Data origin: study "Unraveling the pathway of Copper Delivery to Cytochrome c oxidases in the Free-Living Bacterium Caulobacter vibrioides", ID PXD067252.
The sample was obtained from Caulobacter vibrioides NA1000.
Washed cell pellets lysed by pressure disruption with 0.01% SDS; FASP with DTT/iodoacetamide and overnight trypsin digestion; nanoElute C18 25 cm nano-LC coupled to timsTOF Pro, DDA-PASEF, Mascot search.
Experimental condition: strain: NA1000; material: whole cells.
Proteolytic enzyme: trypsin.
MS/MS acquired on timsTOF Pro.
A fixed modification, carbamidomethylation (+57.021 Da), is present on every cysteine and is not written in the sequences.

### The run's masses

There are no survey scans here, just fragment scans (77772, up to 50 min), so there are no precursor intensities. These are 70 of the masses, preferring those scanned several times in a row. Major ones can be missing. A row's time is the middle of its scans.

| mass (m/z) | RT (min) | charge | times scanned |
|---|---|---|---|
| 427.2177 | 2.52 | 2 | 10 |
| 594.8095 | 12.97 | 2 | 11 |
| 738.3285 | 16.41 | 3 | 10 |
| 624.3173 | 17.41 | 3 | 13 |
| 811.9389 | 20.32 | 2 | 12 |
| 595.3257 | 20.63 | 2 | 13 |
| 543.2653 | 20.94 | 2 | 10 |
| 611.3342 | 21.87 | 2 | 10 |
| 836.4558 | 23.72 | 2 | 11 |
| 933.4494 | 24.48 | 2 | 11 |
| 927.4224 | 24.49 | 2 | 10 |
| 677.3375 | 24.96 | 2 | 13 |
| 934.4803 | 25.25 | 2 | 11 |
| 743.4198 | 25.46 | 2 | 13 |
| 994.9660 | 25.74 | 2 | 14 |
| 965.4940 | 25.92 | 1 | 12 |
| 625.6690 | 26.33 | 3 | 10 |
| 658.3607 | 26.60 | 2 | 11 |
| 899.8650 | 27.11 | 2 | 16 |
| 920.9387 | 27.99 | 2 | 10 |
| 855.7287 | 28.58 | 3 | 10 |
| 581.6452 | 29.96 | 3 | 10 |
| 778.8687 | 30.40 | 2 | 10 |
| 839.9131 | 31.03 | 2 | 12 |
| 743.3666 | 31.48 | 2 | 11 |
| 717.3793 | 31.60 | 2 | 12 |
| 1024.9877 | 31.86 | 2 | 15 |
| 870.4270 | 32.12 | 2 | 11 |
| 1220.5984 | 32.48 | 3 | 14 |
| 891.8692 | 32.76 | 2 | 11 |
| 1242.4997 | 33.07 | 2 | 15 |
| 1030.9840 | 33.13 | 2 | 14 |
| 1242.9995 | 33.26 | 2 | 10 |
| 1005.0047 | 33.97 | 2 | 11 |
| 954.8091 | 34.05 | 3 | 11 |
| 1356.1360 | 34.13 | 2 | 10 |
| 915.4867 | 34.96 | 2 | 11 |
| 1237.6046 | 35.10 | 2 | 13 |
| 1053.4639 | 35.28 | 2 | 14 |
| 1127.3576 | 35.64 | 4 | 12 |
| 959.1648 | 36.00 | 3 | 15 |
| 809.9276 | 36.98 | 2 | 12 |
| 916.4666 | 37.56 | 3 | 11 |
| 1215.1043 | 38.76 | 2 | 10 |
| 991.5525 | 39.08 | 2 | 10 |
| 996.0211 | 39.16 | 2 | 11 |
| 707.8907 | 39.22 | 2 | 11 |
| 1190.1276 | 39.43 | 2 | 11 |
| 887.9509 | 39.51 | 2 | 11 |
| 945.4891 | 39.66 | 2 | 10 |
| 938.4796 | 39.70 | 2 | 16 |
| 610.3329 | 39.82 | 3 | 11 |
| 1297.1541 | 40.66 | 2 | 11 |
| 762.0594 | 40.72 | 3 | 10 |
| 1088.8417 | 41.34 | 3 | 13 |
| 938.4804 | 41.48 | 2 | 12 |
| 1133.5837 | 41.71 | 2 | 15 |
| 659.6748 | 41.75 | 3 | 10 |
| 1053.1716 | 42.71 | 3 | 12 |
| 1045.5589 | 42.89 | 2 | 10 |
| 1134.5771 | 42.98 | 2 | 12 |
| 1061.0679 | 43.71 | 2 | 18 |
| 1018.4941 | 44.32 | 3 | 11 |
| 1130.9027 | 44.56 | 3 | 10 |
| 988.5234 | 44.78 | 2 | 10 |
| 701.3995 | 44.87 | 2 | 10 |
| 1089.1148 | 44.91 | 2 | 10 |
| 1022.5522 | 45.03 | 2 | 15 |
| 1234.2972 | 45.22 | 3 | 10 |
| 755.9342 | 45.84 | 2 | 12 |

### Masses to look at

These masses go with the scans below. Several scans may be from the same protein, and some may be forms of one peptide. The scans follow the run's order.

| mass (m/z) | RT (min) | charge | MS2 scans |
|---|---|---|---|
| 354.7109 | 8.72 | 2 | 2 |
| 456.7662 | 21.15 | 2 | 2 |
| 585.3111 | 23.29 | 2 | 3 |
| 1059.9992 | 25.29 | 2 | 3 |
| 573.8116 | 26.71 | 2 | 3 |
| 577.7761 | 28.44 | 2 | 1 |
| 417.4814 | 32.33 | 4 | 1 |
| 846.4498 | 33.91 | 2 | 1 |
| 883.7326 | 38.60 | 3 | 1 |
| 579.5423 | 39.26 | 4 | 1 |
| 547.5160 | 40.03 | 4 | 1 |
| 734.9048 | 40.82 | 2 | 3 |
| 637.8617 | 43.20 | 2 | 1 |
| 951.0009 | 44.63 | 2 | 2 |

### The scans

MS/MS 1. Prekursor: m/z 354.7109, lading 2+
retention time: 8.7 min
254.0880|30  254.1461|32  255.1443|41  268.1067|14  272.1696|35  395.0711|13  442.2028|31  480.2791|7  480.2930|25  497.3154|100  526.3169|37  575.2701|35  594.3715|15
Fragment annotation:
255.1443 y(2)-NH3+
272.1696 y(2)+
480.2930 y(4)-NH3+
497.3154 y(4)+
594.3715 y(5)+
Putative peptide: GGPPKPR
Conf.: 98%

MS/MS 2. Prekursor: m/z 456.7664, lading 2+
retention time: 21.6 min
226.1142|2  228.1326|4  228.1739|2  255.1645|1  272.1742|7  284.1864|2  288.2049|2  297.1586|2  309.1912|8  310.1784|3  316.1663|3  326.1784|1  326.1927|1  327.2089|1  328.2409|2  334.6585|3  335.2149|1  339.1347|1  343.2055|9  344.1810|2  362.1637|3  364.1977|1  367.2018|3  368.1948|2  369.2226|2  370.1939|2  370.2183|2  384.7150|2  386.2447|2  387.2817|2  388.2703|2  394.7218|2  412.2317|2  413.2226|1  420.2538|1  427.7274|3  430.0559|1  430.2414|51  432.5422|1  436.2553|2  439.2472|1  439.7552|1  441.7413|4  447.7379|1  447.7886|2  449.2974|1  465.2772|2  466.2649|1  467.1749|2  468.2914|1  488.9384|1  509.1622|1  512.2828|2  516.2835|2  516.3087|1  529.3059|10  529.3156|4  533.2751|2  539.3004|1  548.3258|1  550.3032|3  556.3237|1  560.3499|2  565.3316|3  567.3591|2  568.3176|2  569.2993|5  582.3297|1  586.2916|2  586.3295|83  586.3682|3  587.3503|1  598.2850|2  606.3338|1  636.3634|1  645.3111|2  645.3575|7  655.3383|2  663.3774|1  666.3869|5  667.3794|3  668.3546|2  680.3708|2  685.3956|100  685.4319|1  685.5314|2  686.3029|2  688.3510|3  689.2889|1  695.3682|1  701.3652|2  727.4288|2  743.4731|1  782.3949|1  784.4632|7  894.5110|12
Fragment annotation:
228.1326 b(2)+
272.1742 y(2)+
309.1912 b(3)-H2O+
310.1784 b(3)-NH3+
326.1784 y(3)-NH3+
343.2055 y(3)+
367.2018 b(4)-NH3+
412.2317 y(4)-H2O+
430.2414 y(4)+
465.2772 b(5)-H2O+
466.2649 b(5)-NH3+
512.2828 y(5)-NH3+
529.3059 y(5)+
568.3176 y(6)-H2O+
569.2993 y(6)-NH3+
586.3295 y(6)+
667.3794 y(7)-H2O+
685.3956 y(7)+
784.4632 y(8)+
Putative peptide: QVVGVSAPR
Conf.: 99%

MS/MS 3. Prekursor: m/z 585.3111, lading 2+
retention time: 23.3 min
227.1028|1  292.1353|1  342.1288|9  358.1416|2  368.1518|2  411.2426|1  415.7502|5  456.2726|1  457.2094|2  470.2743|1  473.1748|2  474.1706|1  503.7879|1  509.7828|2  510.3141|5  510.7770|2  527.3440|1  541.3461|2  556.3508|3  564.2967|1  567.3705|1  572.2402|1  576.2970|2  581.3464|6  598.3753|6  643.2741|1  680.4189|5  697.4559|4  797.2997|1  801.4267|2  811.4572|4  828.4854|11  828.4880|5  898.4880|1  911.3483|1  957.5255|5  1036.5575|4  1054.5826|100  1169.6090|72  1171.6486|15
Fragment annotation:
227.1028 int(PE)
342.1288 b(3)+
358.1416 int(PEM)
411.2426 y(3)-NH3+
457.2094 int(PEMV)
473.1748 b(4)+
510.3141 y(4)-NH3+
527.3440 y(4)+
572.2402 b(5)+
576.2970 prec-H2O++
581.3464 y(5)-NH3+
598.3753 y(5)+
643.2741 b(6)+
680.4189 y(6)-NH3+
697.4559 y(6)+
811.4572 y(7)-NH3+
828.4880 y(7)+
957.5255 y(8)+
1036.5575 y(9)-H2O+
1054.5826 y(9)+
1169.6090 prec+
Putative peptide: DPEMVAVRPR
Conf.: 99%

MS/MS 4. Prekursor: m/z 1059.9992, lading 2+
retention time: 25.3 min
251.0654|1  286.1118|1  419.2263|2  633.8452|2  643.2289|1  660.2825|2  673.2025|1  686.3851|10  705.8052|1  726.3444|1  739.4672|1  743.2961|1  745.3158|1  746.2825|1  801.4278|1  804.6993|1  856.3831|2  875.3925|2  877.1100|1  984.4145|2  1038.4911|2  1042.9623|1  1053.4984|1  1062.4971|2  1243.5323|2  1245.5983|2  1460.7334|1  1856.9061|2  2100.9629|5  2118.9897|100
Fragment annotation:
286.1118 b(4)+
419.2263 y(4)+
643.2289 b(8)-NH3+
686.3851 y(7)+
743.2961 b(9)-H2O+
856.3831 b(10)-H2O+
1243.5323 b(14)-H2O+
1245.5983 y(13)+
2118.9897 prec+
Putative peptide: GGGNSDTATIQSTAGDPGLNSAK
Conf.: 60%

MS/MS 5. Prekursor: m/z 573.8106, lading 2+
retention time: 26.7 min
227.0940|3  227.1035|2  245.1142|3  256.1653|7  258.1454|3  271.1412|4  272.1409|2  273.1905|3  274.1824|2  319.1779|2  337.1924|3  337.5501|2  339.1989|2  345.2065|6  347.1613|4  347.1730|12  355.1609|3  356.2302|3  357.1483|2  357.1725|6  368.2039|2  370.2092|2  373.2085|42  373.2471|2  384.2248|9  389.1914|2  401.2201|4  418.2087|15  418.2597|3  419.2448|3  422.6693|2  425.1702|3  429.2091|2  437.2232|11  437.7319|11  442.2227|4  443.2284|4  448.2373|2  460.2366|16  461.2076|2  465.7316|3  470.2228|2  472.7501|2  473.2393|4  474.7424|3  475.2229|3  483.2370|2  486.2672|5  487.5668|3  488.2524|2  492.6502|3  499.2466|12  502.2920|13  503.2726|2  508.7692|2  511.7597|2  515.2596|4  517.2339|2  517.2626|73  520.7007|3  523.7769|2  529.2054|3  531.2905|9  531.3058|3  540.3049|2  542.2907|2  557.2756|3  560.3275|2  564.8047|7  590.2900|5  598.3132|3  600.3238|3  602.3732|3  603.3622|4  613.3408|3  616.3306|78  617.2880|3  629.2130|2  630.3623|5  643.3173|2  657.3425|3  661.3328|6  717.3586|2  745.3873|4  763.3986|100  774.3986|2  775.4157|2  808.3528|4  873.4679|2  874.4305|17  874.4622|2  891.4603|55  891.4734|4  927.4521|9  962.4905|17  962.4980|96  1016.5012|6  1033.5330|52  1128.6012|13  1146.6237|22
Fragment annotation:
227.1035 int(PE)
256.1653 b(3)+
258.1454 y(2)-H2O+
271.1412 int(AAQ)
347.1730 int(AQF)
356.2302 a(4)+
373.2085 y(3)+
384.2248 b(4)+
418.2087 int(AAQF)
437.2232 y(8)-H2O++
460.2366 y(4)+
472.7501 y(9)-H2O++
473.2393 y(9)-NH3++
499.2466 y(5)-H2O+
517.2626 y(5)+
531.2905 b(5)+
564.8047 prec-H2O++
613.3408 b(6)-NH3+
616.3306 y(6)+
630.3623 b(6)+
745.3873 y(7)-H2O+
763.3986 y(7)+
874.4305 y(8)-NH3+
891.4603 y(8)+
962.4905 y(9)+
1016.5012 y(10)-NH3+
1033.5330 y(10)+
1146.6237 prec+
Putative peptide: IAAQFVGSPEK
Conf.: 99%

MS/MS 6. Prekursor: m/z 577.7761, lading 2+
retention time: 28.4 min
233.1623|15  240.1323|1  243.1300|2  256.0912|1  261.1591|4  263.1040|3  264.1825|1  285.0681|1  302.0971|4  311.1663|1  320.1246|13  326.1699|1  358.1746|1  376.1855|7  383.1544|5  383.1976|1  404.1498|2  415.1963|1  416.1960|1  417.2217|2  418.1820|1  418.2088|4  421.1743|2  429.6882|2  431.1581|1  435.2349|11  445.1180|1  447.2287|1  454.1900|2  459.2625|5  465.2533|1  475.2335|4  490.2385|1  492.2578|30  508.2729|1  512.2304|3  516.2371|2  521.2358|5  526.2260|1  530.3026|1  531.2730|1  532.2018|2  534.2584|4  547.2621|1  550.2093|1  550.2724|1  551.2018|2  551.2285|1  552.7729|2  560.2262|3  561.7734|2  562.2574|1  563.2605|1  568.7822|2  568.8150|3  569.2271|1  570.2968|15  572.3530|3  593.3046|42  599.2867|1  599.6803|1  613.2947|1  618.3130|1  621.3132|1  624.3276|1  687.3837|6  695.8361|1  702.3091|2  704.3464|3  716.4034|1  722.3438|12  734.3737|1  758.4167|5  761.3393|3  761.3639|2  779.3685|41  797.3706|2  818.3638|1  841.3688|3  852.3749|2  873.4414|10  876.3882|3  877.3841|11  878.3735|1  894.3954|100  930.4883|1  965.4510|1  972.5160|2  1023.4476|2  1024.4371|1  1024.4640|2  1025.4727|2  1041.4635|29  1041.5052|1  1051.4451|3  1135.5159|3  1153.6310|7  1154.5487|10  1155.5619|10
Fragment annotation:
233.1623 a(2)+
261.1591 b(2)+
263.1040 int(FD)
302.0971 int(DGE)
320.1246 int(FDG)
358.1746 b(3)-H2O+
376.1855 b(3)+
415.1963 b(4)-H2O+
417.2217 y(3)-H2O+
418.2088 y(3)-NH3+
435.2349 y(3)+
475.2335 y(4)-NH3+
492.2578 y(4)+
512.2304 y(9)-H2O++
521.2358 y(9)++
593.3046 y(5)+
702.3091 b(7)-H2O+
722.3438 y(6)+
761.3639 y(7)-H2O+
779.3685 y(7)+
876.3882 y(8)-H2O+
894.3954 y(8)+
1023.4476 y(9)-H2O+
1024.4371 y(9)-NH3+
1041.4635 y(9)+
1154.5487 prec+
1155.5619 prec+ isotope
Putative peptide: LFDGETGPYR
Conf.: 99%

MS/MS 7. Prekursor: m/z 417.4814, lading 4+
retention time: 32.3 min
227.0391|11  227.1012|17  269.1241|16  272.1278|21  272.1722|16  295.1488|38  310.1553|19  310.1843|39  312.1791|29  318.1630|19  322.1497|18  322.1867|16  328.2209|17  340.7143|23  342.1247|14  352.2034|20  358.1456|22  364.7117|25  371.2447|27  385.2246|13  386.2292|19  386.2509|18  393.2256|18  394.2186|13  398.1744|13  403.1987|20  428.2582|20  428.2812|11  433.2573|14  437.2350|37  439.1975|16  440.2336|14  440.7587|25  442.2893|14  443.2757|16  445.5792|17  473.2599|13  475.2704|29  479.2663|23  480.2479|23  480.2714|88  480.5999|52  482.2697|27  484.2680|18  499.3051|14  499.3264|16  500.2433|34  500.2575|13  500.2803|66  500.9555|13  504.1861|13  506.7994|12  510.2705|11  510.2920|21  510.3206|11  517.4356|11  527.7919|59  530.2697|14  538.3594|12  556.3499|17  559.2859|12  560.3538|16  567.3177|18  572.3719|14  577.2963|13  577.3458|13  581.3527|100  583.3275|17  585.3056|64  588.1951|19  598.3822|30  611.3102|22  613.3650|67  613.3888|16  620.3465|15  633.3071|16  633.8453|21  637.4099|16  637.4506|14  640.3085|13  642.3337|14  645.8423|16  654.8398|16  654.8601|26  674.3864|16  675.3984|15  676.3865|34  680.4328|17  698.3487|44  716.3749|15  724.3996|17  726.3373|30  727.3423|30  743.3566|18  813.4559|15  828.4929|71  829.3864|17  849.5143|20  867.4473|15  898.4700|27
Fragment annotation:
272.1722 y(2)+
340.7143 y(6)-NH3++
352.2034 y(9)+++
358.1456 int(PEM)
428.2812 y(3)+
479.2663 y(8)++
480.2714 y(12)+++
510.3206 y(4)-NH3+
527.7919 y(9)++
581.3527 y(5)-NH3+
585.3056 y(10)++
598.3822 y(5)+
611.3102 b(11)-H2O++
654.8398 y(11)-NH3++
680.4328 y(6)-NH3+
828.4929 y(7)+
Putative peptide: IDLRDPEMVAVRPR
Conf.: 99%

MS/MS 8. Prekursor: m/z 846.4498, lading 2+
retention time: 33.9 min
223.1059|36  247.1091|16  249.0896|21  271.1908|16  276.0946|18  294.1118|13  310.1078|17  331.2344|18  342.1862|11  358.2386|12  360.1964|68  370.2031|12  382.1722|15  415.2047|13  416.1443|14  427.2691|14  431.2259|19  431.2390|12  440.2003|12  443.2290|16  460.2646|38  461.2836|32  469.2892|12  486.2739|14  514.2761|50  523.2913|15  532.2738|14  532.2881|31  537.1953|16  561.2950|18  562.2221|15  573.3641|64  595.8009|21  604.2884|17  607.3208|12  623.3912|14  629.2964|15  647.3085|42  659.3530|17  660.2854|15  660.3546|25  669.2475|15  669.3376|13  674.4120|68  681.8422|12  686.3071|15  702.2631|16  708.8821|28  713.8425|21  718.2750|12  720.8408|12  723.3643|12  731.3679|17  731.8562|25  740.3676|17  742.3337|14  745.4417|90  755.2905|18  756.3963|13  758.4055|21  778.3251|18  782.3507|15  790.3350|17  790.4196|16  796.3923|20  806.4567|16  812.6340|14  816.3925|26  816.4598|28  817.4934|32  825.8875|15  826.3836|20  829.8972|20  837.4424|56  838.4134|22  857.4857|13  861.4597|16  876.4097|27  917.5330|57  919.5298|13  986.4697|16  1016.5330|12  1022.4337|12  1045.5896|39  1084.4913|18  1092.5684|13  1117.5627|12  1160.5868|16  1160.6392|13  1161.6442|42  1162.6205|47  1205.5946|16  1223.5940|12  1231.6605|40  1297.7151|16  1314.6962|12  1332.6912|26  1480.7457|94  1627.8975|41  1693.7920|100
Fragment annotation:
331.2344 y(3)+
342.1862 b(3)-H2O+
360.1964 b(3)+
443.2290 b(4)-H2O+
514.2761 b(5)-H2O+
523.2913 y(10)++
532.2738 b(5)+
573.3641 y(5)+
607.3208 y(12)-H2O++
629.2964 b(6)-H2O+
647.3085 b(6)+
674.4120 y(6)+
731.3679 y(14)-H2O++
731.8562 y(14)-NH3++
740.3676 y(14)++
745.4417 y(7)+
837.4424 prec-H2O++
876.4097 b(8)+
917.5330 y(9)+
1045.5896 y(10)+
1231.6605 y(12)+
1314.6962 y(13)-H2O+
1332.6912 y(13)+
Putative peptide: IVM(+15.99)TADQTAATLELAK
Conf.: 99%

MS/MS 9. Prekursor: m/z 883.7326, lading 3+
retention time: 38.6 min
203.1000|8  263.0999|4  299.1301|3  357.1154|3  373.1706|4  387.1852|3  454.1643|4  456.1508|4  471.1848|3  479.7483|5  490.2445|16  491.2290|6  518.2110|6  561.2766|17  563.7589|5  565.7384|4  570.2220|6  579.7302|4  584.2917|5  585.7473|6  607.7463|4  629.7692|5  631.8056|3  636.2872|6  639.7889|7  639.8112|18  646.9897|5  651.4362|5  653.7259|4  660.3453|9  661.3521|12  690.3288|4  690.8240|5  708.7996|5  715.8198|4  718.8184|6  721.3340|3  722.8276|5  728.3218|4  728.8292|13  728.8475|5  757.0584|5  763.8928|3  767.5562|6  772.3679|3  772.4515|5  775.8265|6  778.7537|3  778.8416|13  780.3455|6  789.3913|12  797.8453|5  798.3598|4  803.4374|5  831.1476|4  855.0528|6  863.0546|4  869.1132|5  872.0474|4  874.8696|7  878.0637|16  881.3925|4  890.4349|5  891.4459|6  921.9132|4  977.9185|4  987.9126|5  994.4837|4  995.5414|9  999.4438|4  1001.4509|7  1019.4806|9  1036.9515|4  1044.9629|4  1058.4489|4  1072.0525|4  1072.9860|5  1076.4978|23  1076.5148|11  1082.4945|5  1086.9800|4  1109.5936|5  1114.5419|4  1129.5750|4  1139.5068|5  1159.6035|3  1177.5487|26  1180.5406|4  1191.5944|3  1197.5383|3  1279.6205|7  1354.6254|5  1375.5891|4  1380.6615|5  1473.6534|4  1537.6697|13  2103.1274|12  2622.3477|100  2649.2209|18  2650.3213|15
Fragment annotation:
490.2445 y(3)+
561.2766 y(4)+
639.8112 y(11)++
660.3453 y(5)+
690.3288 y(12)++
690.8240 y(12)++ isotope
772.3679 y(6)-NH3+
789.3913 y(6)+
878.0637 prec-NH3+++
890.4349 y(7)+
921.9132 b(18)-H2O++
1019.4806 y(8)+
1044.9629 b(20)++
1076.4978 y(9)+
1177.5487 y(10)+
Putative peptide: AWSVHGSGMDELTTTGETEVAEWR
Conf.: 90%

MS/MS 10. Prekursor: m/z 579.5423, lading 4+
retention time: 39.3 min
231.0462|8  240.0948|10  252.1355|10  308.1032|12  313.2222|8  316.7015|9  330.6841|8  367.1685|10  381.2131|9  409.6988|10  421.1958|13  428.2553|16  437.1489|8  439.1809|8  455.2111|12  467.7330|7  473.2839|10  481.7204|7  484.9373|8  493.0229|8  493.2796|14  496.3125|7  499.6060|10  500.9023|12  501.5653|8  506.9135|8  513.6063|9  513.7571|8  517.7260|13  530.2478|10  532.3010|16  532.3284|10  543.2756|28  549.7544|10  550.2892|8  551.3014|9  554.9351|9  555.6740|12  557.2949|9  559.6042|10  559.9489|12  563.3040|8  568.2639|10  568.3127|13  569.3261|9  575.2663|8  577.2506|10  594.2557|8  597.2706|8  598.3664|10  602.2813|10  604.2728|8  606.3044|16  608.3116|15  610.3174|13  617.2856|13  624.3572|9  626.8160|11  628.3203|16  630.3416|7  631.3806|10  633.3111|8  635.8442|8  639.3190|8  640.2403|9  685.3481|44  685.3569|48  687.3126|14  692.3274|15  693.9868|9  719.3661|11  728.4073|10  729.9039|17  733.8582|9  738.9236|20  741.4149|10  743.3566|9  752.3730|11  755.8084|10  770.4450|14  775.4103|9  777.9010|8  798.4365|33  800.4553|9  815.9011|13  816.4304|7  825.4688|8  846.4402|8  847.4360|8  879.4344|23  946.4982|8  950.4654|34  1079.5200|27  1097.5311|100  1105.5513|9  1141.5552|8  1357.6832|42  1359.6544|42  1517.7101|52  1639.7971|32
Fragment annotation:
313.2222 b(3)+
428.2553 b(4)+
543.2756 y(5)+
557.2949 b(5)+
610.3174 b(6)-H2O+
628.3203 b(6)+
685.3481 b(7)+
770.4450 a(8)+
798.4365 b(8)+
815.9011 y(14)++
879.4344 y(8)+
950.4654 y(9)+
1097.5311 y(10)+
1105.5513 b(10)+
1357.6832 y(12)+
1517.7101 y(13)+
Putative peptide: KALDEAGICFLFAQAHHGAMK
Conf.: 99%

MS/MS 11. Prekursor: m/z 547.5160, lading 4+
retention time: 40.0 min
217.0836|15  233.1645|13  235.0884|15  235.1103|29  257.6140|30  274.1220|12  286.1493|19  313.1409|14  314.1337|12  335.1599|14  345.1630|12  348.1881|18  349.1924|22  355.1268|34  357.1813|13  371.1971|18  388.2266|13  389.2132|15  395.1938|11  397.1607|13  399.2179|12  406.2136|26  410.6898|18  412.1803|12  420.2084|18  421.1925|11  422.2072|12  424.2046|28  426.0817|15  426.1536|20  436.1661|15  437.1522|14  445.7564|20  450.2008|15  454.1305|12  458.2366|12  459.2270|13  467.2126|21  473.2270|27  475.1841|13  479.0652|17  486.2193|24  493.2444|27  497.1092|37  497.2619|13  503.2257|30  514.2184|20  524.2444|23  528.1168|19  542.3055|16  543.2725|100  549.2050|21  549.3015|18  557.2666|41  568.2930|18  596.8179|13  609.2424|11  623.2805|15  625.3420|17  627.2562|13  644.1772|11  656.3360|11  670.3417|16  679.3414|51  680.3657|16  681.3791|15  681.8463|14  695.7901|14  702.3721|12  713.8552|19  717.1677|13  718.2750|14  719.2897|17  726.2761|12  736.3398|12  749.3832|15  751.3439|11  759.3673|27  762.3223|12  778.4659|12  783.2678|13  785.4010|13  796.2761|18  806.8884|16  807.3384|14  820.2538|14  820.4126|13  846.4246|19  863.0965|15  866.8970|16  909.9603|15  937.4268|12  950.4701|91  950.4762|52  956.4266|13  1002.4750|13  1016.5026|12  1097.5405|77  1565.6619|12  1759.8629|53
Compared with scan 10, this peptide measures about 128.11 Da lighter. The peaks in common include that scan's y(5)+, y(9)+ and y(10)+. Shifted by that mass: that scan's b(8)+ to 670.3417 (b(7)+ here).
Fragment annotation:
349.1924 y(3)+
371.1971 int(EAGI)
406.2136 y(4)+
421.1925 int(ICF)
543.2725 y(5)+
557.2666 b(6)+
670.3417 b(7)+
679.3414 y(12)++
759.3673 y(13)++
950.4701 y(9)+
1097.5405 y(10)+
Putative peptide: ALDEAGICFLFAQAHHGAMK
Conf.: 90%

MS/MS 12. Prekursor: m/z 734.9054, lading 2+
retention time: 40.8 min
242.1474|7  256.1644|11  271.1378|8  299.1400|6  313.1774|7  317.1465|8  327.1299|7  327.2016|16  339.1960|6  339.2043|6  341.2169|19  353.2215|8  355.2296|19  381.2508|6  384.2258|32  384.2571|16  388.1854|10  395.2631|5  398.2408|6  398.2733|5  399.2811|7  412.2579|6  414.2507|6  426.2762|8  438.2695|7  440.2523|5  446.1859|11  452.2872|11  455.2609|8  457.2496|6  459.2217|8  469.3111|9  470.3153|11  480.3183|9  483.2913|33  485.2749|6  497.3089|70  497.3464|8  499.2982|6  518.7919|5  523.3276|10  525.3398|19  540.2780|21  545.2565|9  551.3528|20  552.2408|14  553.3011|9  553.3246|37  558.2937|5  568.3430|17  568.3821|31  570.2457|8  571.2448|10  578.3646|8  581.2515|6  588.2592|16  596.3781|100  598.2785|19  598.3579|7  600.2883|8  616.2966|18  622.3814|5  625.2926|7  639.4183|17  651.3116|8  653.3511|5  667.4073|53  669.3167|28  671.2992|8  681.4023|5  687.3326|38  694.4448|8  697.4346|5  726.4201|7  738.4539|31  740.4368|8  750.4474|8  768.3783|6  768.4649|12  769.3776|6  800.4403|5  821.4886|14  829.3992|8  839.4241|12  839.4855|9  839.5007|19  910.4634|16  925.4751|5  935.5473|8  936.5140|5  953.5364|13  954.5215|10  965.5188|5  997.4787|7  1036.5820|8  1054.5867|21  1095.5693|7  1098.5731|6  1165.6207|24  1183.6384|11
Fragment annotation:
256.1644 b(3)+
317.1465 int(TNT)
327.2016 b(4)+
341.2169 int(AGLV)
384.2258 b(5)+
388.1854 int(ATNT)
446.1859 int(TNTE)
469.3111 a(6)+
497.3089 b(6)+
568.3821 a(7)+
578.3646 b(7)-H2O+
596.3781 b(7)+
639.4183 a(8)+
667.4073 b(8)+
738.4539 b(9)+
821.4886 b(10)-H2O+
839.5007 b(10)+
935.5473 b(11)-H2O+
936.5140 b(11)-NH3+
953.5364 b(11)+
1036.5820 b(12)-H2O+
1054.5867 b(12)+
1165.6207 b(13)-H2O+
1183.6384 b(13)+
Putative peptide: AALAGLVAATNTEVPA
Conf.: 99%

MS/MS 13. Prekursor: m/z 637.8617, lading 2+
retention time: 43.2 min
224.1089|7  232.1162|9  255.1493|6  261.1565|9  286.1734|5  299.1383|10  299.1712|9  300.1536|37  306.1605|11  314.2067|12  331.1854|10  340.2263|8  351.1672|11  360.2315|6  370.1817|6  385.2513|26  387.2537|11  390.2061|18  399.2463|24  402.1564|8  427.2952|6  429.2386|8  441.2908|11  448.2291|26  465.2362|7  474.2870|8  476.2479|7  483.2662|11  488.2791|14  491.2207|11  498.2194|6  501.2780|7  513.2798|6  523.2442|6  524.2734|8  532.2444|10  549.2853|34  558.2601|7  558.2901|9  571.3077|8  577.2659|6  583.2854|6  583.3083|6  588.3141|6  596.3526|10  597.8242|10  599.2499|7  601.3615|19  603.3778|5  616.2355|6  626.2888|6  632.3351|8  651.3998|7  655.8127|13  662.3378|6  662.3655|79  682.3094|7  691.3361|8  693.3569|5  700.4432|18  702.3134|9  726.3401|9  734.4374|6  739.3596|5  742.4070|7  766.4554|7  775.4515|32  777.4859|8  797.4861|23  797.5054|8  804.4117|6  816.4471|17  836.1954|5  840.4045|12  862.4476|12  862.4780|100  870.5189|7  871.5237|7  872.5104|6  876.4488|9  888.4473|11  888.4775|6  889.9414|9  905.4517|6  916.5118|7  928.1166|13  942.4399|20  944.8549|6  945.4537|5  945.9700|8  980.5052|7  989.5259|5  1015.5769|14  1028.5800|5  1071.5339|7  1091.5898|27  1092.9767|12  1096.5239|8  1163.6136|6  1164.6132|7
Fragment annotation:
286.1734 int(LTA)
300.1536 b(3)+
306.1605 y(2)+
314.2067 int(ISI)
448.2291 y(4)+
488.2791 y(9)++
532.2444 y(5)-NH3+
549.2853 y(5)+
662.3655 y(6)+
775.4515 y(7)+
862.4780 y(8)+
Putative peptide: LADISILTAAMR
Conf.: 99%

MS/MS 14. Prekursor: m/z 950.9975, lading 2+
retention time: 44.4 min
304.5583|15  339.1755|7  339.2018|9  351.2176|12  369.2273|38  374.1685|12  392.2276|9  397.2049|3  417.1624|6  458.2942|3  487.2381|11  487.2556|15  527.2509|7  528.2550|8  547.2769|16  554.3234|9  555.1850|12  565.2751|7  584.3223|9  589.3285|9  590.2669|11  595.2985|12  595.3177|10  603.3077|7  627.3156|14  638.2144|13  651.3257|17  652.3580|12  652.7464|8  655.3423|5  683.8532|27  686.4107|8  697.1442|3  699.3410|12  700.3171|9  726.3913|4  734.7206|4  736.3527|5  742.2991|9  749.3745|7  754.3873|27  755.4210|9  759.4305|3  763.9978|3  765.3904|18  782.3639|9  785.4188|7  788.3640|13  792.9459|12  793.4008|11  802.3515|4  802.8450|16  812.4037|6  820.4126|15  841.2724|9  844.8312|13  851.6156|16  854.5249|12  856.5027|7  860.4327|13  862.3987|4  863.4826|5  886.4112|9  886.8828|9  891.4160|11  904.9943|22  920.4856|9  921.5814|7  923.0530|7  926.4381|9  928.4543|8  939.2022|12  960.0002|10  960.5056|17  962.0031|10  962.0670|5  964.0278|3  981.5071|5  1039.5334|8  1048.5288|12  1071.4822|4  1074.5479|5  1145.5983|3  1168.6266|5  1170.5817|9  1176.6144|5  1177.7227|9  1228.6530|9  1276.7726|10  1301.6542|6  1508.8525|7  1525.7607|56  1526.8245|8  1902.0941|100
Fragment annotation:
351.2176 y(3)-H2O+
369.2273 y(3)+
397.2049 y(8)-H2O++
749.3745 b(6)+
754.3873 y(7)+
793.4008 y(8)-H2O+
926.4381 y(9)+
1039.5334 y(10)+
1525.7607 y(14)+
Putative peptide: VYLPEFLIDGGEQAPPR
Conf.: 90%

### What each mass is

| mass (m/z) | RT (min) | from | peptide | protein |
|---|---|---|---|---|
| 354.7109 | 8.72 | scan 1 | GGPPKPR | ftsQ |
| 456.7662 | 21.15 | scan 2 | QVVGVSAPR | trpD |
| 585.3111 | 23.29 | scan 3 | DPEMVAVRPR | ftsQ |
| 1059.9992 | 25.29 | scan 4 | GGGNSDTATIQSTAGDPGLNSAK (uncertain) | cpaC, if the peptide is right |
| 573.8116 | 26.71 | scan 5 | IAAQFVGSPEK | cpaC |
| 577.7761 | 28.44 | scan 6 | LFDGETGPYR | trpD |
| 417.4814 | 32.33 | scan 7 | IDLRDPEMVAVRPR | ftsQ |
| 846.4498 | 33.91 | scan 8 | IVM(+15.99)TADQTAATLELAK | cpaC |
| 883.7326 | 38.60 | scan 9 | AWSVHGSGMDELTTTGETEVAEWR | trpD |
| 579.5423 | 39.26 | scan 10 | KALDEAGICFLFAQAHHGAMK | trpD |
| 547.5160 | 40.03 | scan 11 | ALDEAGICFLFAQAHHGAMK | trpD |
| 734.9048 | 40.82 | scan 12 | AALAGLVAATNTEVPA | trpD |
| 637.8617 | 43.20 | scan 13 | LADISILTAAMR | histidine kinase (A0A0H3CBK8) |
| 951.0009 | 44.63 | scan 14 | VYLPEFLIDGGEQAPPR | histidine kinase (A0A0H3CBK8) |

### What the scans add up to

- Scans 1, 3 and 7: 3 peptides of Cell division protein FtsQ (ftsQ, B8H082). These scans cover residues 7-13 and 276-289 of its 302 residues.
- Scans 2, 6, 9, 10, 11 and 12: 6 peptides of Anthranilate phosphoribosyltransferase (trpD, B8GWP8). These scans cover residues 142-162, 192-200, 217-240, 279-288 and 326-341 of its 341 residues.
- Scans 5 and 8: 2 peptides of Outer membrane pilus secretion channel CpaC (cpaC, A0A0H3CC36). These scans cover residues 77-92 and 201-211 of its 560 residues. Scan 4 may belong here too.
- Scans 13 and 14: 2 peptides of histidine kinase (CCNA_03436, A0A0H3CBK8). These scans cover residues 127-143 and 523-534 of its 761 residues.